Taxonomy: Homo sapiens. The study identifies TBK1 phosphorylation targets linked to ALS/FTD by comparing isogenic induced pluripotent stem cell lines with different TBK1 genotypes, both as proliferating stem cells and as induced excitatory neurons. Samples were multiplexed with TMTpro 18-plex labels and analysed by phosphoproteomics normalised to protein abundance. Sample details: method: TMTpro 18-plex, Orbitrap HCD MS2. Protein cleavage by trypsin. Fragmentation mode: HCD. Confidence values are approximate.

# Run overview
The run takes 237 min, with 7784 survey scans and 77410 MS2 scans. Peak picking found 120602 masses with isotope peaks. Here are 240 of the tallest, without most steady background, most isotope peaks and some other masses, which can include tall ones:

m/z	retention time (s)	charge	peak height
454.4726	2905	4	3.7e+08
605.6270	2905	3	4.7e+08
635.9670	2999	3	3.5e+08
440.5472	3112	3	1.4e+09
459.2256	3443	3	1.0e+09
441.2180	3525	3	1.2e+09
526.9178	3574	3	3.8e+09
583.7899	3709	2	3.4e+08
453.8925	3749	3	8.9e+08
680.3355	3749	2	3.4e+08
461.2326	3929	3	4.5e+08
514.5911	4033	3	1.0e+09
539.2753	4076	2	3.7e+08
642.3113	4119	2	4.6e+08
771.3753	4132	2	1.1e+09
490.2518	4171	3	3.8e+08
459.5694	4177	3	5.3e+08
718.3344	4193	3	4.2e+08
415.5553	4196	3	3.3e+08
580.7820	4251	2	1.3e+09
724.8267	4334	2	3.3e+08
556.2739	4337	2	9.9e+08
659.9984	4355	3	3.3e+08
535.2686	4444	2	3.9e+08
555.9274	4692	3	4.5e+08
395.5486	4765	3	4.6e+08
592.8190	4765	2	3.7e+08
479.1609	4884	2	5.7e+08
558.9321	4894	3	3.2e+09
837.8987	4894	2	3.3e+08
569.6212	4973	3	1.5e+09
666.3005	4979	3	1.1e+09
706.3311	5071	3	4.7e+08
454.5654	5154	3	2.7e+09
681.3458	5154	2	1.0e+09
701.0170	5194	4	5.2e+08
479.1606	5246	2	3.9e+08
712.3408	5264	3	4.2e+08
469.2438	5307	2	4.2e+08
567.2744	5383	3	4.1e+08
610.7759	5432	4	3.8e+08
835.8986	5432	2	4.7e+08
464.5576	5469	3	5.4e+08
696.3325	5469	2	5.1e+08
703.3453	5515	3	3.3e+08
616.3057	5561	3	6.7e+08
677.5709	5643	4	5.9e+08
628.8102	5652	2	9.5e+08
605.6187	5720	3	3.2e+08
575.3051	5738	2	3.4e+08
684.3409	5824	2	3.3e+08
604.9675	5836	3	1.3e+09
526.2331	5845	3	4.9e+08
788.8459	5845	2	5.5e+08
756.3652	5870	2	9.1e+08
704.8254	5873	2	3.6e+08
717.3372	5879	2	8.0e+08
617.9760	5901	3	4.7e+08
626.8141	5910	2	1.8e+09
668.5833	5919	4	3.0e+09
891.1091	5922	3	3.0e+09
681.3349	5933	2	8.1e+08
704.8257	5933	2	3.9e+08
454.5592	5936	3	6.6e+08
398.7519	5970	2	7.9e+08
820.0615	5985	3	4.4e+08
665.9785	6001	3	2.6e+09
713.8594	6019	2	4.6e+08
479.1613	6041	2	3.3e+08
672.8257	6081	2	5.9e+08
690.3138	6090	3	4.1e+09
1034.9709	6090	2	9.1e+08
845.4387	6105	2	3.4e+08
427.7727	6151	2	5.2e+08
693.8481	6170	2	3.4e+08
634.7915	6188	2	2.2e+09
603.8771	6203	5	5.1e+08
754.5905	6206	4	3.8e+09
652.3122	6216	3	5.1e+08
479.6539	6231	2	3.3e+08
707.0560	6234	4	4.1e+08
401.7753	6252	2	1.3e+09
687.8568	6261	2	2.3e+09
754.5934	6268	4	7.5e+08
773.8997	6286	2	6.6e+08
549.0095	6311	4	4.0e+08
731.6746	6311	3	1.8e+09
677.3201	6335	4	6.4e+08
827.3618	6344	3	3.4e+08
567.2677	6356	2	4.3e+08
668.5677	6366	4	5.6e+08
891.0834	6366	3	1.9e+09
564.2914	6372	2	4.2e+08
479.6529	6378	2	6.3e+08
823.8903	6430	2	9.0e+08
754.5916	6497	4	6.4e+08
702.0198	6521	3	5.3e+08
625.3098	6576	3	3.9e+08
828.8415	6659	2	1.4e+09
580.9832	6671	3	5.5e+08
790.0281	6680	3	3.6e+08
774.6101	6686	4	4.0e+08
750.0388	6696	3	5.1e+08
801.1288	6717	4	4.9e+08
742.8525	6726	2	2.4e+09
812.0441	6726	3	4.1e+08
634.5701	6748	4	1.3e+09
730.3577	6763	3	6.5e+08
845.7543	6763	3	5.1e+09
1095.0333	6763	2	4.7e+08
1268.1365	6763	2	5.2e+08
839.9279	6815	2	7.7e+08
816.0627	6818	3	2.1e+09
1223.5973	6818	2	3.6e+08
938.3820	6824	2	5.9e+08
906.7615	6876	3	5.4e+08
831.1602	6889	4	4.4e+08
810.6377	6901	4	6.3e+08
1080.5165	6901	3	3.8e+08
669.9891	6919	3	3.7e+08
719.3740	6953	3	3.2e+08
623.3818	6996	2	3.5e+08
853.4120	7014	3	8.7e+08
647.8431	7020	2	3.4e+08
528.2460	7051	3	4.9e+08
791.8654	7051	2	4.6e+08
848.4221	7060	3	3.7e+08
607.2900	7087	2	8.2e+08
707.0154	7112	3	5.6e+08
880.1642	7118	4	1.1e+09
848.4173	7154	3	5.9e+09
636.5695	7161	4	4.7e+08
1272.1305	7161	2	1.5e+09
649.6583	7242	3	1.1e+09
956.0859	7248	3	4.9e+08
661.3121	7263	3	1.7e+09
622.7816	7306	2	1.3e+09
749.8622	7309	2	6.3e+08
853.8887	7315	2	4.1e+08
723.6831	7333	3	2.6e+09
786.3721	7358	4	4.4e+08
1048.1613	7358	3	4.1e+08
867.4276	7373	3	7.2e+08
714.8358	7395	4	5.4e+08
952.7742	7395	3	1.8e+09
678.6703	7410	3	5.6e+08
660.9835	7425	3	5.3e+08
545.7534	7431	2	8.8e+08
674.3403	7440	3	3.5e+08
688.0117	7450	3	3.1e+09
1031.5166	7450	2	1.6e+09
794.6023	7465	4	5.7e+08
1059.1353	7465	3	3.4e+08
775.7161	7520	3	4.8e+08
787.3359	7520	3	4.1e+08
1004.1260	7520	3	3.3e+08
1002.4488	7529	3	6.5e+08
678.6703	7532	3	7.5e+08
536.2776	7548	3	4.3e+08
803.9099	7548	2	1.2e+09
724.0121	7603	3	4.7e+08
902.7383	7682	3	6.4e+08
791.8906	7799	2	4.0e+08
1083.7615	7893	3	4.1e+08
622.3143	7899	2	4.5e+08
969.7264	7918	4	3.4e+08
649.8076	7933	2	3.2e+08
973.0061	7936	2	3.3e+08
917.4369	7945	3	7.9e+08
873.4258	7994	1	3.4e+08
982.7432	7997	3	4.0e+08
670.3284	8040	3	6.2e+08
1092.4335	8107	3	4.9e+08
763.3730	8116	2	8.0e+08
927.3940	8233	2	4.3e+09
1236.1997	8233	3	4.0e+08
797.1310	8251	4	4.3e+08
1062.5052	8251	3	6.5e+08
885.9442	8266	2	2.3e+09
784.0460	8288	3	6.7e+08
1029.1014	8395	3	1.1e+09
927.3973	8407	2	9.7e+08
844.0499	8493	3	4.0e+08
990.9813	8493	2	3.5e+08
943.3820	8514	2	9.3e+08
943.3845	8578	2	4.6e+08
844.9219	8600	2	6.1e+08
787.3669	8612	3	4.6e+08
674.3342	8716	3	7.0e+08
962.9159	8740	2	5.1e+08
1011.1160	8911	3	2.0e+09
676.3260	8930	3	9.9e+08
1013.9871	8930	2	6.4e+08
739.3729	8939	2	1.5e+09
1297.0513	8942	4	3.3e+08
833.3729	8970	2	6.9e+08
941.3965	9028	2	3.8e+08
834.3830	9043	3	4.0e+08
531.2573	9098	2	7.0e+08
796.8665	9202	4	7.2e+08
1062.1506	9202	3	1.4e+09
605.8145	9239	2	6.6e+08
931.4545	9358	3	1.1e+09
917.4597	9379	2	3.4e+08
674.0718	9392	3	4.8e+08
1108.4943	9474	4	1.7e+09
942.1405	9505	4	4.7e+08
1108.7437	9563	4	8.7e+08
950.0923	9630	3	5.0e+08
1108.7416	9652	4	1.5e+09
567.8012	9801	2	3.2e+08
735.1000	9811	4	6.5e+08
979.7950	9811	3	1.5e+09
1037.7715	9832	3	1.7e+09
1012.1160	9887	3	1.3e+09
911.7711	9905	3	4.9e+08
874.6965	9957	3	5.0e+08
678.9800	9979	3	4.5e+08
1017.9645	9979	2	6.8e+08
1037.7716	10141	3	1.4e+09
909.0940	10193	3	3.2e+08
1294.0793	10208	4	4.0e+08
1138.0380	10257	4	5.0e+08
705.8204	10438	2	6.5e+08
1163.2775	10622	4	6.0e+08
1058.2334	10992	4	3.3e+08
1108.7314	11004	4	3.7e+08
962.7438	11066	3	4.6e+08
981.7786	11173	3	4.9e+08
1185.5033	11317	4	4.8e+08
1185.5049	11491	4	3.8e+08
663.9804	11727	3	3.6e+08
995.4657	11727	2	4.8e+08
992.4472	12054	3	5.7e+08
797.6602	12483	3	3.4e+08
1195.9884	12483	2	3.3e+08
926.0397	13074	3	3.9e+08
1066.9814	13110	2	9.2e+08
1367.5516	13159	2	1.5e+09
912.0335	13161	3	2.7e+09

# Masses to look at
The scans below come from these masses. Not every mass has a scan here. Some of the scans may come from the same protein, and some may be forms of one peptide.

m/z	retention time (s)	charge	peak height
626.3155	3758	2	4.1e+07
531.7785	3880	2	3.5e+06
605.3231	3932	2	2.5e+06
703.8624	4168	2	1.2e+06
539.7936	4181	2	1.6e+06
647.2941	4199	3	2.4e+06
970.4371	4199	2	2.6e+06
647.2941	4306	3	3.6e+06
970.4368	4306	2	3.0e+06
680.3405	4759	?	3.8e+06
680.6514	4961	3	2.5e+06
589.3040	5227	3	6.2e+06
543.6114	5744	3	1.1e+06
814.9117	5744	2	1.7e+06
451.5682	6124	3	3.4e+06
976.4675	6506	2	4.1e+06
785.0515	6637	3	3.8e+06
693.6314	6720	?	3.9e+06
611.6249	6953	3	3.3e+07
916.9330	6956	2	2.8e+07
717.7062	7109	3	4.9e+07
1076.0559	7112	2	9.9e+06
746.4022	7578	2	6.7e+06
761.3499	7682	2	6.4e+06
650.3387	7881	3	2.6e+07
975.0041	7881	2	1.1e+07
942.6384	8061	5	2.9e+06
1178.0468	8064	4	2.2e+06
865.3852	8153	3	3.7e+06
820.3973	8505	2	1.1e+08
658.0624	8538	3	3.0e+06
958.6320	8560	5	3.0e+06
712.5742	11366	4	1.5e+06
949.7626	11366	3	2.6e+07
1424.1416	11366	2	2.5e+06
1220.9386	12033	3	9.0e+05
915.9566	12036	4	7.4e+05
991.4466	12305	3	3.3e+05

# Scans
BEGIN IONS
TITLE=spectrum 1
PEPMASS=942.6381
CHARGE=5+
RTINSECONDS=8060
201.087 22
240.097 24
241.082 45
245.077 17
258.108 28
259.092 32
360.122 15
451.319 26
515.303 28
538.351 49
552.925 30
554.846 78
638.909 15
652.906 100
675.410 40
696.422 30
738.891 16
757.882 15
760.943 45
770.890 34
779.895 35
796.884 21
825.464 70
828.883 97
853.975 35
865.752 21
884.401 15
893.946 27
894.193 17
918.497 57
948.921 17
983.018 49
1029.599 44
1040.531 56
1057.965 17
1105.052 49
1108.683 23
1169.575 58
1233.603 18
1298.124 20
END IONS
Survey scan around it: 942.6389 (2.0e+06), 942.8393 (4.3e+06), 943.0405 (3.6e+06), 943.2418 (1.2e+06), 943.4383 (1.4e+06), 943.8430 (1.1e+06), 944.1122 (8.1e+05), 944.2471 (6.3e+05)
Labelled peaks: 451.319 [y1]; 538.351 [y2]; 675.410 [y3]; 1029.599 [y7]; 515.303 [y7^2]; 828.883 [y12^2]; 552.925 [y12^3]; 1057.965 [y16^2]; 1108.683 [b4]; 554.846 [b4^2]; 652.906 [b6^2]; 696.422 [b7^2]; 760.943 [b8^2]; 825.464 [b9^2]; 853.975 [b10^2]; 918.497 [b11^2]; 983.018 [b12^2]; 1040.531 [b13^2]; 1105.052 [b14^2]; 1169.575 [b15^2]; 1233.603 [b16^2]; 1298.124 [b17^2]; 779.895 [y12-98^2]; 796.884 [y12-64^2]; 884.401 [y13-18^2]; 948.921 [y14-18^2]; 201.087 [internal-EA]; 240.097 [internal-EQ-18]; 241.082 [internal-EE-18]; 245.077 [internal-ED]; 258.108 [internal-EQ]; 259.092 [internal-EE]; 360.122 [internal-PM(+15.99)D]
Leading candidate: (+304.21)-IK(+304.21)EEPVSEEGEEDEEQEAEEEPM(+15.99)DTS(+79.97)PSGLHSK(+304.21)
Chance of being right: 85%
Alternatives: (+304.21)-IK(+304.21)EEPVSEEGEEDEEQEAEEEPM(+15.99)DT(+79.97)SPSGLHSK(+304.21) (10%)

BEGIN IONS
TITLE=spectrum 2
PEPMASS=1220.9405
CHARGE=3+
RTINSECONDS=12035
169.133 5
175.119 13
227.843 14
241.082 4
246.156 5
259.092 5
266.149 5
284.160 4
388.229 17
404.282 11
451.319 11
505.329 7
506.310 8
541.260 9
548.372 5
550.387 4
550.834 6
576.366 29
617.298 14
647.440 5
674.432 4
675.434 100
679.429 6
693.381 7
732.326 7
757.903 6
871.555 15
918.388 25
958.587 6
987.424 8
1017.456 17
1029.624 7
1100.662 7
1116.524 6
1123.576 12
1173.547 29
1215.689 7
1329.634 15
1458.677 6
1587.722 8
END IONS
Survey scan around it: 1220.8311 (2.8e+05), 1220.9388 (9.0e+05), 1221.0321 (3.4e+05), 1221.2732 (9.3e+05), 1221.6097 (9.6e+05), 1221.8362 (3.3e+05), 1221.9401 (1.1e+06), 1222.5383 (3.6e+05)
Labelled peaks: 175.119 [y1]; 246.156 [y2]; 388.229 [y4]; 617.298 [y6]; 732.326 [y7]; 918.388 [y9]; 1017.456 [y10]; 1116.524 [y11]; 1173.547 [y12]; 1329.634 [y14]; 1458.677 [y15]; 1587.722 [y16]; 404.282 [b1]; 505.329 [b2]; 576.366 [b3]; 675.434 [b4]; 871.555 [b6]; 958.587 [b7]; 1029.624 [b8]; 1100.662 [b9]; 1215.689 [b10]; 548.372 [a3]; 647.440 [a4]; 241.082 [internal-EE-18]; 259.092 [internal-EE]; 266.149 [internal-PVS-18]; 284.160 [internal-PVS]; 541.260 [internal-PVSAAD]
Leading candidate: (+304.21)-VTAVPVSAADSTEELAEVEEGVGVVGEDNDAAAR
Chance of being right: 99%
Alternatives: -

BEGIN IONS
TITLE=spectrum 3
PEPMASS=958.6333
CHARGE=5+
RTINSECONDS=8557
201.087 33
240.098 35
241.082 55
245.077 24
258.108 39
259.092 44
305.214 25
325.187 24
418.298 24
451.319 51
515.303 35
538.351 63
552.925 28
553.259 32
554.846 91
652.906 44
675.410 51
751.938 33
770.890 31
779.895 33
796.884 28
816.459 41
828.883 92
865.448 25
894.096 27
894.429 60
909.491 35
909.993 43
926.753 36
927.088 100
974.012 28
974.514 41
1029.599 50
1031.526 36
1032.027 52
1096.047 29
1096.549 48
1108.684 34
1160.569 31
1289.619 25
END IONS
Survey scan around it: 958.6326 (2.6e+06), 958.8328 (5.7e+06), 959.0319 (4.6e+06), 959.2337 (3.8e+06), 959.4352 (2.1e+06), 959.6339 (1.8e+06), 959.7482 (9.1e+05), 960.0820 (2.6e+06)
Compared with scan 1, this peptide measures about 79.98 Da heavier. The peaks in common include scan 1's b6^2, y1, y2, y3, y7, y7^2, y12^2 and y12^3. Moved by the same mass, divided by the ion's charge: that scan's b9^2 to 865.448.
Labelled peaks: 451.319 [y1]; 538.351 [y2]; 675.410 [y3]; 1029.599 [y7]; 515.303 [y7^2]; 828.883 [y12^2]; 552.925 [y12^3]; 418.298 [b1]; 1108.684 [b4]; 554.846 [b4^2]; 652.906 [b6^2]; 865.448 [b9^2]; 779.895 [y12-98^2]; 796.884 [y12-64^2]; 751.938 [b8-98^2]; 816.459 [b9-98^2]; 909.491 [b11-98^2]; 974.012 [b12-98^2]; 1031.526 [b13-98^2]; 1096.047 [b14-98^2]; 1160.569 [b15-98^2]; 201.087 [internal-EA]; 240.098 [internal-EQ-18]; 241.082 [internal-EE-18]; 245.077 [internal-ED]; 258.108 [internal-EQ]; 259.092 [internal-EE]; 305.214 [intact tag]; 553.259 [y12^3 13C]; 909.993 [b11-98^2 13C]; 974.514 [b12-98^2 13C]; 1032.027 [b13-98^2 13C]; 1096.549 [b14-98^2 13C]
Leading candidate: (+304.21)-IK(+304.21)EEPVS(+79.97)EEGEEDEEQEAEEEPM(+15.99)DTS(+79.97)PSGLHSK(+304.21)
Chance of being right: 75%
Alternatives: (+304.21)-IK(+304.21)EEPVS(+79.97)EEGEEDEEQEAEEEPM(+15.99)DT(+79.97)SPSGLHSK(+304.21) (15%)

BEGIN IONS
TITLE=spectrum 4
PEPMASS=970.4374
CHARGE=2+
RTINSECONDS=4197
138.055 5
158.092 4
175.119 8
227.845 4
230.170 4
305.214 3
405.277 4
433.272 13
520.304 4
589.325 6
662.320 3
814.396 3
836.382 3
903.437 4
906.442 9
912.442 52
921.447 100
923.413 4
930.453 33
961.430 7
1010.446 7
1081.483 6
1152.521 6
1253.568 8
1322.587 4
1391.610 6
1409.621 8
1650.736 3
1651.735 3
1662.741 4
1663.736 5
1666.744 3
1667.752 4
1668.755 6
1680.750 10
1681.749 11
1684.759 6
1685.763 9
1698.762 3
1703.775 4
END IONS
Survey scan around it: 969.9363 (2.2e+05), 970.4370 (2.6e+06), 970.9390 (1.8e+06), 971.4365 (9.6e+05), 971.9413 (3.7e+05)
Labelled peaks: 175.119 [y1]; 662.320 [y7]; 836.382 [y9]; 923.413 [y10]; 1010.446 [y11]; 1081.483 [y12]; 1152.521 [y13]; 1253.568 [y14]; 433.272 [b1]; 520.304 [b2]; 158.092 [y1-17]; 1322.587 [y15-98]; 1409.621 [y16-98]; 589.325 [b3-98]; 405.277 [a1]; 921.447 [p-98^2]; 961.430 [p-18^2]; 305.214 [intact tag]
Leading candidate: (+304.21)-QSS(+79.97)TAASSSSSANSGAR
Chance of being right: 95%
Alternatives: -

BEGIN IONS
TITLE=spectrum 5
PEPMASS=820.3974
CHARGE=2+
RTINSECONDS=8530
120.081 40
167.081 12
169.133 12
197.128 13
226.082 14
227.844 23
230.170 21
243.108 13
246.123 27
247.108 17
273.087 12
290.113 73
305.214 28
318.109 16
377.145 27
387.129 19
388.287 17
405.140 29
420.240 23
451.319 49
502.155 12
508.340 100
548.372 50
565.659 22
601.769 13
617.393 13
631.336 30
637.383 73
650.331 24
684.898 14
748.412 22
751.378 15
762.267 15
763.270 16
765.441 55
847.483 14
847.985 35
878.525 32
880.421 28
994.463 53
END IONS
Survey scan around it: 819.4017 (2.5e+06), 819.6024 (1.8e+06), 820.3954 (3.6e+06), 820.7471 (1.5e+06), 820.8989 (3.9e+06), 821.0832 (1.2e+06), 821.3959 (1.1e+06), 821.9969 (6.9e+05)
Labelled peaks: none made
Leading candidate: unassigned

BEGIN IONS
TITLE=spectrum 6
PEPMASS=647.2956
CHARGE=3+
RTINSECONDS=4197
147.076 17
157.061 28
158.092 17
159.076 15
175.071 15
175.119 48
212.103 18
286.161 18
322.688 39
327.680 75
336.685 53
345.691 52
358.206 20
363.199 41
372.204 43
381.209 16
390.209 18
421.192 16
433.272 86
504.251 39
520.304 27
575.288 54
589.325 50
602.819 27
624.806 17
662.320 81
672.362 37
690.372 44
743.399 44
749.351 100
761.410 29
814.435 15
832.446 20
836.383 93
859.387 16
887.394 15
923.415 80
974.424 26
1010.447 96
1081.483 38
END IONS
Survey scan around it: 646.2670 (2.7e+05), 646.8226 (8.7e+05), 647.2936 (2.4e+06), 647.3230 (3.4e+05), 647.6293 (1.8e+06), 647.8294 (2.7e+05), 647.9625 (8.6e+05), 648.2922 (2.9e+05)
Same neutral mass as scan 4, at another charge and at about the same time. The peaks in common include scan 4's b1, b2, y1, y7, y9, y10, y11 and y12.
Labelled peaks: 175.119 [y1]; 390.209 [y4]; 504.251 [y5]; 575.288 [y6]; 662.320 [y7]; 749.351 [y8]; 836.383 [y9]; 923.415 [y10]; 1010.447 [y11]; 1081.483 [y12]; 433.272 [b1]; 520.304 [b2]; 859.387 [b5]; 158.092 [y1-17]; 589.325 [b3-98]; 690.372 [b4-98]; 761.410 [b5-98]; 832.446 [b6-98]; 147.076 [internal-SS-28]; 157.061 [internal-SS-18]; 159.076 [internal-AS]; 175.071 [internal-SS]
Leading candidate: (+304.21)-QSS(+79.97)TAASSSSSANSGAR
Chance of being right: 95%
Alternatives: -

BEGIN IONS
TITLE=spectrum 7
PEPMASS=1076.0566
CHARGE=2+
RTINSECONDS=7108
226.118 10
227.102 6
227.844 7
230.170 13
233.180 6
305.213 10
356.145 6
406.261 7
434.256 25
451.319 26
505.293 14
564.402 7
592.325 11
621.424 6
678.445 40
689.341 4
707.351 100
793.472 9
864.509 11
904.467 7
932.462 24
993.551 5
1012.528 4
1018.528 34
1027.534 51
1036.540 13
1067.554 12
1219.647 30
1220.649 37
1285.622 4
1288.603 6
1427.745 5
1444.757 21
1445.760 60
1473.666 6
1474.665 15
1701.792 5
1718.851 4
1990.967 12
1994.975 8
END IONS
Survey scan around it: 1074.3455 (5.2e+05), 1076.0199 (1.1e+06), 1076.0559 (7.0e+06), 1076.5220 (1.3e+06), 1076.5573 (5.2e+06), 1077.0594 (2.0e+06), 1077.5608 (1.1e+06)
Labelled peaks: 451.319 [y1]; 564.402 [y2]; 621.424 [y3]; 678.445 [y4]; 793.472 [y5]; 864.509 [y6]; 993.551 [y7]; 1219.647 [y9]; 1444.757 [y11]; 434.256 [b1]; 505.293 [b2]; 592.325 [b3]; 707.351 [b4]; 932.462 [b6]; 1473.666 [b11]; 689.341 [b4-18]; 406.261 [a1]; 904.467 [a6]; 226.118 [internal-PQ]; 227.102 [internal-PE]; 356.145 [internal-PEE]; 305.213 [intact tag]; 1220.649 [y9 13C]
Leading candidate: (+304.21)-EASDPQPEEADGGLK(+304.21)
Chance of being right: 99%
Alternatives: -

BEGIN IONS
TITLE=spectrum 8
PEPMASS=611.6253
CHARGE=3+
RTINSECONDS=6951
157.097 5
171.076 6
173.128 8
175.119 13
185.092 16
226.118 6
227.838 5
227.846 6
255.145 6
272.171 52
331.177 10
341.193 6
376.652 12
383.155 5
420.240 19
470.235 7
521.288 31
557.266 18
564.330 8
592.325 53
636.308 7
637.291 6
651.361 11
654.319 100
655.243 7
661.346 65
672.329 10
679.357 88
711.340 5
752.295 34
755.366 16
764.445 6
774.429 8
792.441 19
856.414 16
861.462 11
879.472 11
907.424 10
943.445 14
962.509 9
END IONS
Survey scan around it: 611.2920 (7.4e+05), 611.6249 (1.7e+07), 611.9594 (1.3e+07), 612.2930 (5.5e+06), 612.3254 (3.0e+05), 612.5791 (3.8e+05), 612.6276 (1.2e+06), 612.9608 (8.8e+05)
Labelled peaks: 175.119 [y1]; 272.171 [y2]; 655.243 [y5]; 752.295 [y6]; 376.652 [y6^2]; 420.240 [b1]; 521.288 [b2]; 592.325 [b3]; 679.357 [b4]; 792.441 [b5]; 879.472 [b6]; 255.145 [y2-17]; 341.193 [y3-98]; 470.235 [y4-98]; 557.266 [y5-98]; 654.319 [y6-98]; 755.366 [y7-98]; 856.414 [y8-98]; 943.445 [y9-98]; 661.346 [b4-18]; 774.429 [b5-18]; 861.462 [b6-18]; 962.509 [b7-18]; 564.330 [a3]; 651.361 [a4]; 764.445 [a5]; 157.097 [internal-PS-28]; 185.092 [internal-PS]
Leading candidate: (+304.21)-DTASLSTTPSES(+79.97)PR
Chance of being right: 99%
Alternatives: -

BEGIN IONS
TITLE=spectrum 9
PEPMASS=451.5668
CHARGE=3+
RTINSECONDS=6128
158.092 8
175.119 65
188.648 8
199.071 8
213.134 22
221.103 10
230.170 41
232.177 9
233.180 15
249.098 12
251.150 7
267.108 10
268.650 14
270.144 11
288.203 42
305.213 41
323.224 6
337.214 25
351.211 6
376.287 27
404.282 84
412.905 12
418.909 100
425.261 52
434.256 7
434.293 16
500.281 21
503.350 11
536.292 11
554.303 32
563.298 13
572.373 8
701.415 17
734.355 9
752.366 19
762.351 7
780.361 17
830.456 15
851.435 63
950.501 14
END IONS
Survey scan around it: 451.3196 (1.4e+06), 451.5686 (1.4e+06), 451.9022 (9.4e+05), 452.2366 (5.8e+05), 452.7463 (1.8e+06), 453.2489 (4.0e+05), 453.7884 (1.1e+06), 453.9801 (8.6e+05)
Labelled peaks: 175.119 [y1]; 288.203 [y2]; 425.261 [y3]; 213.134 [y3^2]; 554.303 [y4]; 404.282 [b1]; 503.350 [b2]; 158.092 [y1-17]; 536.292 [y4-18]; 268.650 [y4-18^2]; 752.366 [y6-98]; 851.435 [y7-98]; 572.373 [b3-98]; 701.415 [b4-98]; 830.456 [b5-98]; 376.287 [a1]; 418.909 [p-98^3]; 249.098 [internal-EH-18]; 251.150 [internal-HL]; 267.108 [internal-EH]; 305.213 [intact tag]
Leading candidate: (+304.21)-VVS(+79.97)EEHLR
Chance of being right: 99%
Alternatives: -

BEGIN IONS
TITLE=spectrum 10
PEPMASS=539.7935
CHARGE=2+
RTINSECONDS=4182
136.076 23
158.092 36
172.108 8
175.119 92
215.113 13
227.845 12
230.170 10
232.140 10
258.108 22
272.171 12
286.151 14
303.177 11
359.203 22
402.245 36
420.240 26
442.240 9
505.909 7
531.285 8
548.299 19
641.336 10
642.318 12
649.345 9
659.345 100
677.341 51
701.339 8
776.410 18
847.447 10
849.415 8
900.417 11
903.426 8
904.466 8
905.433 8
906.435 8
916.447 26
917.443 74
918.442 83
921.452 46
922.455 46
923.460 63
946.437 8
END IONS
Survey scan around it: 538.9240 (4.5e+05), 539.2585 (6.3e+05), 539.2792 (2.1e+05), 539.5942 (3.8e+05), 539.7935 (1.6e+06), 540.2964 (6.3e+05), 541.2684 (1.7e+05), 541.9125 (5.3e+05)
Labelled peaks: 175.119 [y1]; 232.140 [y2]; 303.177 [y3]; 402.245 [y4]; 531.285 [y5]; 659.345 [y6]; 420.240 [b1]; 548.299 [b2]; 677.341 [b3]; 776.410 [b4]; 847.447 [b5]; 904.466 [b6]; 158.092 [y1-17]; 215.113 [y2-17]; 286.151 [y3-17]; 641.336 [y6-18]; 642.318 [y6-17]; 649.345 [a3]; 258.108 [internal-QE]
Leading candidate: (+304.21)-DQEVAGR
Chance of being right: 99%
Alternatives: -

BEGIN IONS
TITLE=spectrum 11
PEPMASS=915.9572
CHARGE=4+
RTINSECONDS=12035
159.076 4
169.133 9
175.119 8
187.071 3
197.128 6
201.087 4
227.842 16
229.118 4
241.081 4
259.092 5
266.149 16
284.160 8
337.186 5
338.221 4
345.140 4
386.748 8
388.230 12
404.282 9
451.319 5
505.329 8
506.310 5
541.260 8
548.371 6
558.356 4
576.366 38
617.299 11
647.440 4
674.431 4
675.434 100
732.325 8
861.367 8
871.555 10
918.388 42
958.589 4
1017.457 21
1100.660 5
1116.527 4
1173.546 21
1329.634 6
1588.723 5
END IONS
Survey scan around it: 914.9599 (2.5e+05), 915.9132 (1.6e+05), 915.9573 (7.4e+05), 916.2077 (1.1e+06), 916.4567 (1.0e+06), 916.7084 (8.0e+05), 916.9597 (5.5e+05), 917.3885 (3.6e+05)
The same neutral mass as scan 2, at another charge and at about the same time. The peaks in common include scan 2's y4, y6, y7, y9, y10, y11, y12 and y14.
Labelled peaks: 175.119 [y1]; 388.230 [y4]; 617.299 [y6]; 732.325 [y7]; 861.367 [y8]; 918.388 [y9]; 1017.457 [y10]; 1116.527 [y11]; 1173.546 [y12]; 1329.634 [y14]; 404.282 [b1]; 505.329 [b2]; 576.366 [b3]; 675.434 [b4]; 871.555 [b6]; 958.589 [b7]; 1100.660 [b9]; 558.356 [b3-18]; 548.371 [a3]; 647.440 [a4]; 159.076 [internal-SA]; 169.133 [internal-VP-28]; 187.071 [internal-AD]; 197.128 [internal-VP]; 201.087 [internal-AE]; 229.118 [internal-EV]; 241.081 [internal-EE-18]; 259.092 [internal-EE]; 266.149 [internal-PVS-18]; 284.160 [internal-PVS]; 345.140 [internal-SAAD]; 541.260 [internal-PVSAAD]
Leading candidate: (+304.21)-VTAVPVSAADSTEELAEVEEGVGVVGEDNDAAAR
Chance of being right: 99%
Alternatives: -

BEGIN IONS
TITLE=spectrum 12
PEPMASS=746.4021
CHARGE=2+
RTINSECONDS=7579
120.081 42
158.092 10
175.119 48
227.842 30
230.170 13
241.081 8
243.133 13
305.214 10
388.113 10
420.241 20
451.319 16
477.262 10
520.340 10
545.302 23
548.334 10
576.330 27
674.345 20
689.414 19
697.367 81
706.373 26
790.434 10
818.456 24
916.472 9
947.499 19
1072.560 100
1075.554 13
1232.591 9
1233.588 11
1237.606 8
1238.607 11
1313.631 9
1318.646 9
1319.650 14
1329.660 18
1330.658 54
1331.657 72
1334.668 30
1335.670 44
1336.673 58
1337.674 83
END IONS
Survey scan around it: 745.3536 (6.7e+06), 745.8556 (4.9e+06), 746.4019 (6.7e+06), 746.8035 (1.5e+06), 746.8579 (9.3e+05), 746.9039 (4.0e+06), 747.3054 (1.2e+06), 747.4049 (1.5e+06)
Labelled peaks: 175.119 [y1]; 545.302 [y4]; 674.345 [y5]; 916.472 [y7]; 1072.560 [y9]; 420.241 [b1]; 477.262 [b2]; 576.330 [b3]; 689.414 [b4]; 818.456 [b5]; 947.499 [b6]; 1075.554 [b7]; 158.092 [y1-17]; 548.334 [a3]; 305.214 [intact tag]
Leading candidate: (+304.21)-DGVLEEQIER
Chance of being right: 99%
Alternatives: -

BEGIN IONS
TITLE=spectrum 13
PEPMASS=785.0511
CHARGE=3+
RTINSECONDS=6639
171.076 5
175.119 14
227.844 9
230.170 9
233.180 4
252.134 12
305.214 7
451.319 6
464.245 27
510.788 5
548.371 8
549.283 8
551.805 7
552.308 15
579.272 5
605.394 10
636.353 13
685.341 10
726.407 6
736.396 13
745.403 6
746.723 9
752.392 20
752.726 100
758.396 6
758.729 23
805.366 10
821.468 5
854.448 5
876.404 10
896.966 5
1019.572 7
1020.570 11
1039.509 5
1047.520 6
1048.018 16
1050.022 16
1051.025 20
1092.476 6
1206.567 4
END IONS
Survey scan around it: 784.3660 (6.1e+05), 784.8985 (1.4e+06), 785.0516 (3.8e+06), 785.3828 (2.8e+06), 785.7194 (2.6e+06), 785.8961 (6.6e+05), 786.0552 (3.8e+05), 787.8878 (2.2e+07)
Labelled peaks: 175.119 [y1]; 464.245 [y4]; 579.272 [y5]; 805.366 [y7]; 876.404 [y8]; 1092.476 [y10]; 549.283 [b2]; 752.392 [p-98^3]; 305.214 [intact tag]
Leading candidate: (+304.21)-EDK(+304.21)S(+79.97)LSEAPEDTSTR
Chance of being right: 85%
Alternatives: (+304.21)-EDK(+304.21)SLS(+79.97)EAPEDTSTR (10%)

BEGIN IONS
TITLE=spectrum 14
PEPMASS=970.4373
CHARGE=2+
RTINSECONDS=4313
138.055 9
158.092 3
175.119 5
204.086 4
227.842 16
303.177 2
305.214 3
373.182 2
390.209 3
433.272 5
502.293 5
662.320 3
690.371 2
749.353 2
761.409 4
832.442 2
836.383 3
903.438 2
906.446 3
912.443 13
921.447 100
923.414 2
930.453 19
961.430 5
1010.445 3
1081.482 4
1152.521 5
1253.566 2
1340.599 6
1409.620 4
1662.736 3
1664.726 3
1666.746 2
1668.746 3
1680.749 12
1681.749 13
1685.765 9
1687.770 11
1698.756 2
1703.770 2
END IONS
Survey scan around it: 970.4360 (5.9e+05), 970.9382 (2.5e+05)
Same precursor as scan 4, but 2 min later. A modification may sit on another residue here, which would move the fragments between the two sites. Shared peaks include scan 4's y1, y7, y9, y10, y11, y12, y13 and y14.
Labelled peaks: 175.119 [y1]; 303.177 [y3]; 390.209 [y4]; 662.320 [y7]; 749.353 [y8]; 836.383 [y9]; 923.414 [y10]; 1010.445 [y11]; 1081.482 [y12]; 1152.521 [y13]; 1253.566 [y14]; 1340.599 [y15]; 433.272 [b1]; 158.092 [y1-17]; 373.182 [y4-17]; 1409.620 [y16-98]; 502.293 [b2-98]; 690.371 [b4-98]; 761.409 [b5-98]; 832.442 [b6-98]; 921.447 [p-98^2]; 961.430 [p-18^2]; 305.214 [intact tag]
Leading candidate: (+304.21)-QS(+79.97)STAASSSSSANSGAR
Chance of being right: 98%
Alternatives: -

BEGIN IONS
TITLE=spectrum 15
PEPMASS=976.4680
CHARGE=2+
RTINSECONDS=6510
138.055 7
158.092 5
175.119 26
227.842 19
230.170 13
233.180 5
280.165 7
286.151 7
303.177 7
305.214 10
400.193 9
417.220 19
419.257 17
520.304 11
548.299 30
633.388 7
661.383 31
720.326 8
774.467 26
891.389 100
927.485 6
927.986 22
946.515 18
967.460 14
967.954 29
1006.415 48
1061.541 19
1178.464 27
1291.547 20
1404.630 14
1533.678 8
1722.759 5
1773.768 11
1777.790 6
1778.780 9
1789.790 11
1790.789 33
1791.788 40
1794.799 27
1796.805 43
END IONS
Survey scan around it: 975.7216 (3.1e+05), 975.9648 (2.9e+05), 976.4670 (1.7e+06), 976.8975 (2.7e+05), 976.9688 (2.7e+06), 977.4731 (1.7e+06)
Labelled peaks: 175.119 [y1]; 303.177 [y2]; 417.220 [y3]; 720.326 [y6]; 891.389 [y8]; 1006.415 [y9]; 1178.464 [y11]; 1291.547 [y12]; 1404.630 [y13]; 1533.678 [y14]; 419.257 [b1]; 548.299 [b2]; 661.383 [b3]; 774.467 [b4]; 946.515 [b6]; 1061.541 [b7]; 158.092 [y1-17]; 286.151 [y2-17]; 400.193 [y3-17]; 520.304 [a2]; 633.388 [a3]; 967.460 [p-18^2]; 967.954 [p-17^2]; 305.214 [intact tag]
Leading candidate: (+304.21)-NELLGDDGNSSENQR
Chance of being right: 99%
Alternatives: -

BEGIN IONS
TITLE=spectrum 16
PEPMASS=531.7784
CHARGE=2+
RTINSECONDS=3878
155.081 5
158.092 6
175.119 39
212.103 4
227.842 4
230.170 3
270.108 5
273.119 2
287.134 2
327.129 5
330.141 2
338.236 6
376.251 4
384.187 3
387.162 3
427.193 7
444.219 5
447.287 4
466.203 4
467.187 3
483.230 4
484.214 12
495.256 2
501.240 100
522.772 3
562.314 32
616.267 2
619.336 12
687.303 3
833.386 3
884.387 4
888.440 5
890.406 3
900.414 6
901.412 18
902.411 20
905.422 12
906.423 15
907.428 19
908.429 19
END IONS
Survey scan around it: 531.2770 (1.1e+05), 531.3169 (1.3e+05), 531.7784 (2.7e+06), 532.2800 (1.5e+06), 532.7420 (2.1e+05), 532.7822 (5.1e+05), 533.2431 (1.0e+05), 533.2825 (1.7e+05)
Labelled peaks: 175.119 [y1]; 444.219 [y4]; 501.240 [y5]; 616.267 [y6]; 687.303 [y7]; 376.251 [b1]; 447.287 [b2]; 562.314 [b3]; 619.336 [b4]; 888.440 [b7]; 158.092 [y1-17]; 273.119 [y2-17]; 330.141 [y3-17]; 427.193 [y4-17]; 483.230 [y5-18]; 484.214 [y5-17]; 522.772 [p-18^2]; 155.081 [internal-GP]; 212.103 [internal-GPG]; 270.108 [internal-DGP]; 327.129 [internal-DGPG]
Leading candidate: (+304.21)-AADGPGDR
Chance of being right: 99%
Alternatives: -

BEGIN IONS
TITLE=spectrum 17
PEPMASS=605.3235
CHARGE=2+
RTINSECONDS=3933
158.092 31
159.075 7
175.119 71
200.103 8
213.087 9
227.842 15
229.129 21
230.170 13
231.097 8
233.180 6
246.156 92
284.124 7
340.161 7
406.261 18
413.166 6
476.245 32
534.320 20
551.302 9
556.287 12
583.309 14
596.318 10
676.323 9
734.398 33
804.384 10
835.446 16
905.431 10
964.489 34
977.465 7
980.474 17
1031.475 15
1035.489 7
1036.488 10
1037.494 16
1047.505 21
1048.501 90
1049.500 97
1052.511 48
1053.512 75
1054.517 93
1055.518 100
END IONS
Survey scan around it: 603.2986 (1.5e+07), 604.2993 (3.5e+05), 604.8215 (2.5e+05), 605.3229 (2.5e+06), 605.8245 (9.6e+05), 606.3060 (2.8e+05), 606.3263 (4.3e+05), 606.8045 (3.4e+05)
Labelled peaks: 175.119 [y1]; 246.156 [y2]; 476.245 [y4]; 676.323 [y6]; 804.384 [y7]; 406.261 [b1]; 534.320 [b2]; 734.398 [b4]; 835.446 [b5]; 964.489 [b6]; 158.092 [y1-17]; 229.129 [y2-17]; 596.318 [p-18^2]
Leading candidate: (+304.21)-TQAETEAR
Chance of being right: 99%
Alternatives: -

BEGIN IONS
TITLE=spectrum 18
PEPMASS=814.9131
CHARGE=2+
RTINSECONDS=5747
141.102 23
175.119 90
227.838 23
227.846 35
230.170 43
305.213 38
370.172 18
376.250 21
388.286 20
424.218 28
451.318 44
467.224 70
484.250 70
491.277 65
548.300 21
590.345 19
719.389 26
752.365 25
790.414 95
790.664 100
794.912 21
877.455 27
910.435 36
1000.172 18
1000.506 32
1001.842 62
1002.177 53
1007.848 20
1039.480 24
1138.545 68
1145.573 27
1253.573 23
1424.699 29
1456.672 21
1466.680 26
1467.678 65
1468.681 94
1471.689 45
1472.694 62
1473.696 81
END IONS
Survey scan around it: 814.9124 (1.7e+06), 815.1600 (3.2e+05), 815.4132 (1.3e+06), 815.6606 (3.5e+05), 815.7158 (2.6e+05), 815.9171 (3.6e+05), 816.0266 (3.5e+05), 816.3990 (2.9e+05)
Labelled peaks: 175.119 [y1]; 484.250 [y4]; 752.365 [y7]; 910.435 [y9]; 1039.480 [y10]; 1138.545 [y11]; 1253.573 [y12]; 376.250 [b1]; 491.277 [b2]; 590.345 [b3]; 719.389 [b4]; 877.455 [b6]; 1145.573 [b9]; 370.172 [y3-17]; 467.224 [y4-17]; 305.213 [intact tag]
Leading candidate: (+304.21)-ADVEASPGNPPDR
Chance of being right: 99%
Alternatives: -

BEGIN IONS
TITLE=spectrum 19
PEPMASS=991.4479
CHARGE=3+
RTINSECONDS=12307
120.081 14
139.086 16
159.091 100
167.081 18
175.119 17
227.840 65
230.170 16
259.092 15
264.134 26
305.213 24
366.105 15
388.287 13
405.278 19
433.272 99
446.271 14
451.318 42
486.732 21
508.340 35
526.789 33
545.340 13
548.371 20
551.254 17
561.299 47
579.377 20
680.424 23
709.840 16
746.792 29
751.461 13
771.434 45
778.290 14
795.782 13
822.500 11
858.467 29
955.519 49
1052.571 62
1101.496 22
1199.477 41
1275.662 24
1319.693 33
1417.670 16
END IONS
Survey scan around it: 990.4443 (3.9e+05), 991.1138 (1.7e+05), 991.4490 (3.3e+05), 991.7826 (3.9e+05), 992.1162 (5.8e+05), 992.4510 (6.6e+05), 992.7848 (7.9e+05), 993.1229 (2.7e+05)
Labelled peaks: 175.119 [y1]; 446.271 [y4]; 545.340 [y5]; 771.434 [y7]; 858.467 [y8]; 955.519 [y9]; 1052.571 [y10]; 526.789 [y10^2]; 1417.670 [y13]; 433.272 [b1]; 1199.477 [b7]; 561.299 [y11-98^2]; 1319.693 [y13-98]; 1101.496 [b7-98]; 405.278 [a1]; 259.092 [internal-EE]; 366.105 [internal-PTS(+79.97)]; 159.091 [imm(W)]; 305.213 [intact tag]
Leading candidate: (+304.21)-QPS(+79.97)EEDEWAVPTS(+79.97)PPSPEVGTIR
Chance of being right: 95%
Alternatives: (+304.21)-QPS(+79.97)EEDEWAVPT(+79.97)SPPSPEVGTIR (5%)

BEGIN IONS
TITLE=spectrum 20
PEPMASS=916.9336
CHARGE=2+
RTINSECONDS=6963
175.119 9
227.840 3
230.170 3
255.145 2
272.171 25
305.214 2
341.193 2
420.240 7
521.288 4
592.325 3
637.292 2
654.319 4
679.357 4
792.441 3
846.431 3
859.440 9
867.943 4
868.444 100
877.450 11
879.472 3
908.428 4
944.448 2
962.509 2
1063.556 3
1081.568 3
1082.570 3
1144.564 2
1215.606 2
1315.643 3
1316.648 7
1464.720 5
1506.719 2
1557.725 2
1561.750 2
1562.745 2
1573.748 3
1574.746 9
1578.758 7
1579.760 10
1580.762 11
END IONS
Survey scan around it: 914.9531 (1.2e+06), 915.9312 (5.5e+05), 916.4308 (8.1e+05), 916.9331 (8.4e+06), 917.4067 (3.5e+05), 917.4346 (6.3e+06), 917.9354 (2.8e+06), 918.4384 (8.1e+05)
Same neutral mass as scan 8, in a different charge state and at about the same time. Shared peaks include that scan's b1, b2, b3, b4, b5, b6, y1 and y2.
Labelled peaks: 175.119 [y1]; 272.171 [y2]; 420.240 [b1]; 521.288 [b2]; 592.325 [b3]; 679.357 [b4]; 792.441 [b5]; 879.472 [b6]; 1081.568 [b8]; 255.145 [y2-17]; 341.193 [y3-98]; 654.319 [y6-98]; 1315.643 [y13-98]; 962.509 [b7-18]; 1063.556 [b8-18]; 867.943 [p-98^2]; 305.214 [intact tag]; 1082.570 [b8 13C]
Leading candidate: (+304.21)-DTASLSTTPSES(+79.97)PR
Chance of being right: 95%
Alternatives: -

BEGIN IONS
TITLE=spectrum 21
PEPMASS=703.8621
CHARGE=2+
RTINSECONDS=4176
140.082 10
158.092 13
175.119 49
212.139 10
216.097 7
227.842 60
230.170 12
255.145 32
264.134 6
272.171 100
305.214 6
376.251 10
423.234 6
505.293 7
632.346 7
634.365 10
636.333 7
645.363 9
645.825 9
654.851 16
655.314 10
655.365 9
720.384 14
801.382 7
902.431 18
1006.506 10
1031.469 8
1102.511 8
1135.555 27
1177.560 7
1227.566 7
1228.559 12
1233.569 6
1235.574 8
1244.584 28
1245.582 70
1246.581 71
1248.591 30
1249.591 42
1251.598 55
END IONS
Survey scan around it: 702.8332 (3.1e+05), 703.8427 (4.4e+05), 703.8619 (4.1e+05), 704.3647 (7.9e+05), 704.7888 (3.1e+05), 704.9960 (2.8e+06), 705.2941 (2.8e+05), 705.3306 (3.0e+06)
Labelled peaks: 175.119 [y1]; 272.171 [y2]; 801.382 [y7]; 902.431 [y8]; 1031.469 [y9]; 376.251 [b1]; 505.293 [b2]; 720.384 [b4]; 1006.506 [b7]; 1135.555 [b8]; 158.092 [y1-17]; 255.145 [y2-17]; 305.214 [intact tag]
Leading candidate: (+304.21)-AETNTGQEPR
Chance of being right: 99%
Alternatives: -

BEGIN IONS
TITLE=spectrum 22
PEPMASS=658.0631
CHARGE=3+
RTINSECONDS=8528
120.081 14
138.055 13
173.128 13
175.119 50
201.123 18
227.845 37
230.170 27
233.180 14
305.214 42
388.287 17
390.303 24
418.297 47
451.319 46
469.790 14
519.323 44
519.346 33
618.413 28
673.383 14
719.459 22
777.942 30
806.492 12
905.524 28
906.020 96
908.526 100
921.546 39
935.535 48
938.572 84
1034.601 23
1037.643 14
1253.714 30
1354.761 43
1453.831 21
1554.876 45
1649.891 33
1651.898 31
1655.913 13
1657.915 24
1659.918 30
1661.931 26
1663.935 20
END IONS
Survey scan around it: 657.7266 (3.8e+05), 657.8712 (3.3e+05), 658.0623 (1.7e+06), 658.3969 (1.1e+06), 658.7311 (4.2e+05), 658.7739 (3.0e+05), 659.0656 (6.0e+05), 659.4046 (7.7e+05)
Labelled peaks: 175.119 [y1]; 938.572 [y5]; 469.790 [y5^2]; 1037.643 [y6]; 519.323 [y6^2]; 1253.714 [y8]; 1354.761 [y9]; 1453.831 [y10]; 1554.876 [y11]; 777.942 [y11^2]; 418.297 [b1]; 519.346 [b2]; 618.413 [b3]; 719.459 [b4]; 806.492 [b5]; 935.535 [b6]; 1034.601 [b7]; 921.546 [y5-17]; 390.303 [a1]; 173.128 [internal-TV-28]; 201.123 [internal-TV]; 120.081 [imm(F)]; 305.214 [intact tag]
Leading candidate: (+304.21)-ITVTSEVPFSK(+304.21)R
Chance of being right: 99%
Alternatives: -

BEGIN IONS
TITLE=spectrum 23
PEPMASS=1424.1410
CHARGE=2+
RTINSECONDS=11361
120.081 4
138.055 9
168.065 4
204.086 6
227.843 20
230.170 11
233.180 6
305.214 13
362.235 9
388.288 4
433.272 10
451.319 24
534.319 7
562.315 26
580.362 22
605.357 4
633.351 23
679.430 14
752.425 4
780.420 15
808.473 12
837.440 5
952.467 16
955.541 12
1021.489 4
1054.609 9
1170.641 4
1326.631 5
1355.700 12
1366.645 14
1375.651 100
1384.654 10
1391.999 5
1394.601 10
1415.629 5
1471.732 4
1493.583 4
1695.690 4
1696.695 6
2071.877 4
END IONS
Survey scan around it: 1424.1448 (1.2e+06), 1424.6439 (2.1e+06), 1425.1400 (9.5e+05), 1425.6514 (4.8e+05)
Labelled peaks: 451.319 [y1]; 580.362 [y2]; 679.430 [y3]; 808.473 [y4]; 955.541 [y5]; 1054.609 [y6]; 1355.700 [y9]; 362.235 [b1]; 433.272 [b2]; 562.315 [b3]; 633.351 [b4]; 780.420 [b5]; 837.440 [b6]; 952.467 [b7]; 1021.489 [b8-98]; 1394.601 [b11-98]; 1695.690 [b14-98]; 534.319 [a3]; 605.357 [a4]; 752.425 [a5]; 1415.629 [p-17^2]; 120.081 [imm(F)]; 305.214 [intact tag]; 1696.695 [b14-98 13C]
Leading candidate: (+304.21)-GAEAFGDS(+79.97)EEDGEDVFEVEK(+304.21)
Chance of being right: 99%
Alternatives: -

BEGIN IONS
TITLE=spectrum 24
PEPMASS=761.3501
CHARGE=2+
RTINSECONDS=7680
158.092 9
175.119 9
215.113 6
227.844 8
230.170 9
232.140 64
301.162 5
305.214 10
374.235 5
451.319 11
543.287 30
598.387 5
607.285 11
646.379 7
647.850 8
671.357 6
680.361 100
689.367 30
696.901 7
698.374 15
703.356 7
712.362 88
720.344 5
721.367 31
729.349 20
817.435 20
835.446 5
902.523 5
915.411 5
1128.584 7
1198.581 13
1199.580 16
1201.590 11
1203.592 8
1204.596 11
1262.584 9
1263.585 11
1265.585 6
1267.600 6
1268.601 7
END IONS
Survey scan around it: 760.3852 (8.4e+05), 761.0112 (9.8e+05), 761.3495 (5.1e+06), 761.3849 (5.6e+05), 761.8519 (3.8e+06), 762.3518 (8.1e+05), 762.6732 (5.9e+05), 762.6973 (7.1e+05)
Labelled peaks: 175.119 [y1]; 232.140 [y2]; 607.285 [y5]; 915.411 [b5]; 158.092 [y1-17]; 215.113 [y2-17]; 543.287 [y5-64]; 817.435 [b5-98]; 712.362 [p-98^2]; 729.349 [p-64^2]; 305.214 [intact tag]
Leading candidate: (+304.21)-S(+79.97)NTLDIM(+15.99)DGR
Chance of being right: 80%
Alternatives: (+304.21)-SNT(+79.97)LDIM(+15.99)DGR (10%)

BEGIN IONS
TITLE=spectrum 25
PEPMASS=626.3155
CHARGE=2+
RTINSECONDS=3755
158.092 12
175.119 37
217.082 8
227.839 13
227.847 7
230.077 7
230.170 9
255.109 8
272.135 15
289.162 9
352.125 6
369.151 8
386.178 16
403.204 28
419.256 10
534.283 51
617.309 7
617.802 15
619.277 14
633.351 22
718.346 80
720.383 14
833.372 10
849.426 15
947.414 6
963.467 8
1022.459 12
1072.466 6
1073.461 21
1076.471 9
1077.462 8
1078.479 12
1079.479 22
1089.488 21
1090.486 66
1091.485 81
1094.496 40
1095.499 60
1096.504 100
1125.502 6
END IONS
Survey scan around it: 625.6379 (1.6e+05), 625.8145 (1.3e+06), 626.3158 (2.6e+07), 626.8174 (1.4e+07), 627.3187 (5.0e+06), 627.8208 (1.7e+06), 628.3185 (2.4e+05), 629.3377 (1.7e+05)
Labelled peaks: 175.119 [y1]; 289.162 [y2]; 403.204 [y3]; 619.277 [y5]; 718.346 [y6]; 833.372 [y7]; 419.256 [b1]; 534.283 [b2]; 633.351 [b3]; 720.383 [b4]; 849.426 [b5]; 963.467 [b6]; 158.092 [y1-17]; 272.135 [y2-17]; 386.178 [y3-17]; 617.309 [p-18^2]; 617.802 [p-17^2]; 217.082 [internal-SE]
Leading candidate: (+304.21)-NDVSENNR
Chance of being right: 99%
Alternatives: -

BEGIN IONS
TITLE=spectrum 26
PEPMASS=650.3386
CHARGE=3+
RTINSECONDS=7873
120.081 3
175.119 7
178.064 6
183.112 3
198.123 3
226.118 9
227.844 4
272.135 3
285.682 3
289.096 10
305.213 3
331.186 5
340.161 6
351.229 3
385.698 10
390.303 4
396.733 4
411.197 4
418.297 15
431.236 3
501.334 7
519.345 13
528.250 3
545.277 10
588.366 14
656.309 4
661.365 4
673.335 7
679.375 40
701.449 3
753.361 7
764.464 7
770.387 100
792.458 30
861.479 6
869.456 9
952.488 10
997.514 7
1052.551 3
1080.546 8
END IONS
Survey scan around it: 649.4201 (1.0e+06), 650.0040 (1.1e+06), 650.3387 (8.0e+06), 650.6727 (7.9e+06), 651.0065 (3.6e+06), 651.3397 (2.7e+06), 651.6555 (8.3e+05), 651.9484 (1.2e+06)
Labelled peaks: 175.119 [y1]; 431.236 [y4]; 545.277 [y5]; 673.335 [y6]; 770.387 [y7]; 385.698 [y7^2]; 869.456 [y8]; 997.514 [y9]; 418.297 [b1]; 519.345 [b2]; 679.375 [b3]; 792.458 [b4]; 952.488 [b5]; 1080.546 [b6]; 272.135 [y2-17]; 528.250 [y5-17]; 656.309 [y6-17]; 753.361 [y7-17]; 501.334 [b2-18]; 661.365 [b3-18]; 390.303 [a1]; 764.464 [a4]; 1052.551 [a6]; 198.123 [internal-PQ-28]; 226.118 [internal-PQ]; 289.096 [internal-C(+57.02)Q]; 340.161 [internal-PQN]; 411.197 [internal-PQNA]; 305.213 [intact tag]
Leading candidate: (+304.21)-ITC(+57.02)LC(+57.02)QVPQNAANR
Chance of being right: 99%
Alternatives: -

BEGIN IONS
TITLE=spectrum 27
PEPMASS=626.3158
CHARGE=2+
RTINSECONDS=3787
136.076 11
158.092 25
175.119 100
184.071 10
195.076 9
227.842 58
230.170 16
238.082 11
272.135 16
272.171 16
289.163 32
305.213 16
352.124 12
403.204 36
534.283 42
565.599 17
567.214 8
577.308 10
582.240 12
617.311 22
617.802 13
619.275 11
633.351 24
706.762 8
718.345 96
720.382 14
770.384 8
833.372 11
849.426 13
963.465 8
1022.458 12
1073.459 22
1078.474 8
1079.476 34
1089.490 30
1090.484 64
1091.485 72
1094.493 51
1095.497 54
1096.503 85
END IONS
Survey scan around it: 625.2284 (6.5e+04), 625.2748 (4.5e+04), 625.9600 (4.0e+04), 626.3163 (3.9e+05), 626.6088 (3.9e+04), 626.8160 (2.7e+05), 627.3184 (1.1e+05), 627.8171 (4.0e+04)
The same precursor as scan 25. Shared peaks include that scan's b5, b6, y1, y2, y3, y5, y6 and y7.
Labelled peaks: 175.119 [y1]; 289.163 [y2]; 403.204 [y3]; 619.275 [y5]; 718.345 [y6]; 833.372 [y7]; 534.283 [b2]; 633.351 [b3]; 720.382 [b4]; 849.426 [b5]; 963.465 [b6]; 158.092 [y1-17]; 272.135 [y2-17]; 617.311 [p-18^2]; 617.802 [p-17^2]; 305.213 [intact tag]
Leading candidate: (+304.21)-NDVSENNR
Chance of being right: 99%
Alternatives: -

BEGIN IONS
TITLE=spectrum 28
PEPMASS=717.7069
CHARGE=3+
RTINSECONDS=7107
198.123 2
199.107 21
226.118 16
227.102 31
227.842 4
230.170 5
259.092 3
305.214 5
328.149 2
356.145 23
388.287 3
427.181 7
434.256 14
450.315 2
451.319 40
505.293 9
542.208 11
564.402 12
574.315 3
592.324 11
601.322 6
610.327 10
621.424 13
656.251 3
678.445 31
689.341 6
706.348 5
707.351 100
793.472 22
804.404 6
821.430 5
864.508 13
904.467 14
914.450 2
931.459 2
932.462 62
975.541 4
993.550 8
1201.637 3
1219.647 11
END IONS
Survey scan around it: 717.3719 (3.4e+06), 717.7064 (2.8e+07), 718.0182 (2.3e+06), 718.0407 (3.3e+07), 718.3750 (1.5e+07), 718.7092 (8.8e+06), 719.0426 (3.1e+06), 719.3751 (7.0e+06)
Same neutral mass as scan 7, in a different charge state and at about the same time. The peaks in common include scan 7's y1, y2, y3, y4, y5, y6, y7 and y9.
Labelled peaks: 451.319 [y1]; 564.402 [y2]; 621.424 [y3]; 678.445 [y4]; 793.472 [y5]; 864.508 [y6]; 993.550 [y7]; 1219.647 [y9]; 610.327 [y9^2]; 434.256 [b1]; 505.293 [b2]; 592.324 [b3]; 707.351 [b4]; 804.404 [b5]; 932.462 [b6]; 975.541 [y7-18]; 1201.637 [y9-18]; 601.322 [y9-18^2]; 574.315 [b3-18]; 689.341 [b4-18]; 914.450 [b6-18]; 904.467 [a6]; 198.123 [internal-PQ-28]; 199.107 [internal-PE-28]; 226.118 [internal-PQ]; 227.102 [internal-PE]; 259.092 [internal-EE]; 356.145 [internal-PEE]; 427.181 [internal-PEEA]; 542.208 [internal-PEEAD]; 305.214 [intact tag]
Leading candidate: (+304.21)-EASDPQPEEADGGLK(+304.21)
Chance of being right: 99%
Alternatives: -

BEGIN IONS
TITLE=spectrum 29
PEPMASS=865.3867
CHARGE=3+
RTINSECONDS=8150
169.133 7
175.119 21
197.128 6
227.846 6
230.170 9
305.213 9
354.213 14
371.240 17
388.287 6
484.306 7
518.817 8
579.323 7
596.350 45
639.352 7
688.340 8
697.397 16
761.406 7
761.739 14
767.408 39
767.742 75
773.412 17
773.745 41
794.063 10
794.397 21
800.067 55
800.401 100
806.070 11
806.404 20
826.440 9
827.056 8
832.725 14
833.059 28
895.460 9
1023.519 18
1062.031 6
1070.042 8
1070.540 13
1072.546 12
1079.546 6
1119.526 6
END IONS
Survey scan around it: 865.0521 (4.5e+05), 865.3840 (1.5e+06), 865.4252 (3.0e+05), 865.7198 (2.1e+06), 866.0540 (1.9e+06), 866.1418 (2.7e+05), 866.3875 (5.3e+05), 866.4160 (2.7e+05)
Labelled peaks: 175.119 [y1]; 371.240 [y3]; 596.350 [y6]; 697.397 [y7]; 826.440 [y8]; 484.306 [b3^2]; 354.213 [y3-17]; 579.323 [y6-17]; 895.460 [y9-98]; 1023.519 [y10-98]; 518.817 [b4-98^2]; 688.340 [b7-98^2]; 832.725 [p-98^3]; 305.213 [intact tag]; 833.059 [p-98^3 13C]
Leading candidate: (+304.21)-K(+304.21)TES(+79.97)GS(+79.97)DQS(+79.97)ETPGAPVR
Chance of being right: 95%
Alternatives: -

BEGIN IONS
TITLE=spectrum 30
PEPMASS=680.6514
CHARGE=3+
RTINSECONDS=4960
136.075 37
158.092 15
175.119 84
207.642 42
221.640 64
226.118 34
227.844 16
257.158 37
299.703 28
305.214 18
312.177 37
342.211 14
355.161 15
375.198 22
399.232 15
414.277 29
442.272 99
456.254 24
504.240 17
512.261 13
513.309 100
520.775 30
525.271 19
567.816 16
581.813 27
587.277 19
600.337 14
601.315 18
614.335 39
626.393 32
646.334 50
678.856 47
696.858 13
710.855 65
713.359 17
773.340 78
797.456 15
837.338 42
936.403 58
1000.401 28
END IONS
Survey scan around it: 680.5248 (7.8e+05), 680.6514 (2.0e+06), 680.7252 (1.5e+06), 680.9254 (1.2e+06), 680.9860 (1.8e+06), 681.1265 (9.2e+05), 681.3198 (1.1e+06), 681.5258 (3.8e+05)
Labelled peaks: 175.119 [y1]; 375.198 [y3]; 504.240 [y4]; 837.338 [y7]; 1000.401 [y8]; 442.272 [b1]; 221.640 [b1^2]; 513.309 [b2]; 257.158 [b2^2]; 626.393 [b3]; 342.211 [b4^2]; 797.456 [b5]; 399.232 [b5^2]; 456.254 [b6^2]; 520.775 [b7^2]; 158.092 [y1-17]; 587.277 [y5-64]; 773.340 [y7-64]; 936.403 [y8-64]; 512.261 [b7-17^2]; 414.277 [a1]; 136.075 [imm(Y)]; 305.214 [intact tag]
Leading candidate: (+304.21)-HAIGNNEYGEM(+15.99)EAER
Chance of being right: 99%
Alternatives: -

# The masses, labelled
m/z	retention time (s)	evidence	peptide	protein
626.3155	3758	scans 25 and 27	(+304.21)-NDVSENNR	MPHOSPH8
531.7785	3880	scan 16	(+304.21)-AADGPGDR	GPHN
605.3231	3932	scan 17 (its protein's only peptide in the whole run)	(+304.21)-TQAETEAR	CIP2A (rests on one peptide)
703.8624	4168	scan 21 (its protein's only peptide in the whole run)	(+304.21)-AETNTGQEPR	SARS2 (rests on one peptide)
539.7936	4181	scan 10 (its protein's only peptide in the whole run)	(+304.21)-DQEVAGR	PALS1 (rests on one peptide)
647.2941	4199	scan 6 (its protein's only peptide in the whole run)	(+304.21)-QSS(+79.97)TAASSSSSANSGAR	SHISA2 (rests on one peptide)
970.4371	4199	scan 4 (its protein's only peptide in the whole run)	(+304.21)-QSS(+79.97)TAASSSSSANSGAR	SHISA2 (rests on one peptide)
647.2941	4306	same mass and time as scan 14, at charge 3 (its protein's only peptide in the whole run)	(+304.21)-QS(+79.97)STAASSSSSANSGAR	SHISA2 (rests on one peptide)
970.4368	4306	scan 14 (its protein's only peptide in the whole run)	(+304.21)-QS(+79.97)STAASSSSSANSGAR	SHISA2 (rests on one peptide)
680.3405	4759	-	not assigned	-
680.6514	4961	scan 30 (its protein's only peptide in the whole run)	(+304.21)-HAIGNNEYGEM(+15.99)EAER	PDP2 (rests on one peptide)
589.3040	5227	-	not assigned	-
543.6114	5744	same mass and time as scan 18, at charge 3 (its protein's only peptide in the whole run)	(+304.21)-ADVEASPGNPPDR	TMEM51 (rests on one peptide)
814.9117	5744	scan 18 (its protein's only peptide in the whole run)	(+304.21)-ADVEASPGNPPDR	TMEM51 (rests on one peptide)
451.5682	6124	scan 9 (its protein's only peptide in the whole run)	(+304.21)-VVS(+79.97)EEHLR	CHIC1 (rests on one peptide)
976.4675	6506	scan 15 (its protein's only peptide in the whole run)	(+304.21)-NELLGDDGNSSENQR	VTI1A (rests on one peptide)
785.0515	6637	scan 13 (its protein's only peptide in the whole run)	(+304.21)-EDK(+304.21)S(+79.97)LSEAPEDTSTR (site uncertain)	EIF2D (rests on one peptide)
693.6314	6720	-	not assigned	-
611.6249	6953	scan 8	(+304.21)-DTASLSTTPSES(+79.97)PR	GPHN
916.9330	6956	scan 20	(+304.21)-DTASLSTTPSES(+79.97)PR	GPHN
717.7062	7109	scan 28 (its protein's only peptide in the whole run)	(+304.21)-EASDPQPEEADGGLK(+304.21)	CAPZA1 (rests on one peptide)
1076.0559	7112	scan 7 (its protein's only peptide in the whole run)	(+304.21)-EASDPQPEEADGGLK(+304.21)	CAPZA1 (rests on one peptide)
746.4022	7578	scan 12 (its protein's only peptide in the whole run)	(+304.21)-DGVLEEQIER	NCBP1 (rests on one peptide)
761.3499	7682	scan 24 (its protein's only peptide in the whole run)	(+304.21)-S(+79.97)NTLDIM(+15.99)DGR (site uncertain)	FRYL (rests on one peptide)
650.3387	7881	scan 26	(+304.21)-ITC(+57.02)LC(+57.02)QVPQNAANR	AARS1
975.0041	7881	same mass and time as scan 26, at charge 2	(+304.21)-ITC(+57.02)LC(+57.02)QVPQNAANR	AARS1
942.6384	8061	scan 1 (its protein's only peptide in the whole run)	(+304.21)-IK(+304.21)EEPVSEEGEEDEEQEAEEEPM(+15.99)DTS(+79.97)PSGLHSK(+304.21) (site uncertain)	POLR3E (rests on one peptide)
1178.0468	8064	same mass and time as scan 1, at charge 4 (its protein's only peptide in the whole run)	(+304.21)-IK(+304.21)EEPVSEEGEEDEEQEAEEEPM(+15.99)DTS(+79.97)PSGLHSK(+304.21) (site uncertain)	POLR3E (rests on one peptide)
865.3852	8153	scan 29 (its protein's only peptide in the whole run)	(+304.21)-K(+304.21)TES(+79.97)GS(+79.97)DQS(+79.97)ETPGAPVR	OSBPL5 (rests on one peptide)
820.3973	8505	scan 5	not assigned	-
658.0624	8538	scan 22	(+304.21)-ITVTSEVPFSK(+304.21)R	RPL22
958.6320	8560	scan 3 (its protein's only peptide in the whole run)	(+304.21)-IK(+304.21)EEPVS(+79.97)EEGEEDEEQEAEEEPM(+15.99)DTS(+79.97)PSGLHSK(+304.21) (site uncertain)	POLR3E (rests on one peptide)
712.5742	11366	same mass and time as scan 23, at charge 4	(+304.21)-GAEAFGDS(+79.97)EEDGEDVFEVEK(+304.21)	MPHOSPH8
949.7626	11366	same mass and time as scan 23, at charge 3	(+304.21)-GAEAFGDS(+79.97)EEDGEDVFEVEK(+304.21)	MPHOSPH8
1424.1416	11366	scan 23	(+304.21)-GAEAFGDS(+79.97)EEDGEDVFEVEK(+304.21)	MPHOSPH8
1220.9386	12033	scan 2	(+304.21)-VTAVPVSAADSTEELAEVEEGVGVVGEDNDAAAR	MPHOSPH8
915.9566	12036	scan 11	(+304.21)-VTAVPVSAADSTEELAEVEEGVGVVGEDNDAAAR	MPHOSPH8
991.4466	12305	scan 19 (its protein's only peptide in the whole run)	(+304.21)-QPS(+79.97)EEDEWAVPTS(+79.97)PPSPEVGTIR (site uncertain)	TBKBP1 (rests on one peptide)

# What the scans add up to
- Scans 2, 11, 23, 25 and 27: 3 peptides of M-phase phosphoprotein 8 (MPHOSPH8, Q99549). These scans cover residues 10-63 and 459-466 of its 860 residues.
- Scans 8, 16 and 20: 2 peptides of Gephyrin (GPHN, Q9NQX3). These scans cover residues 259-272 and 380-387 of its 736 residues.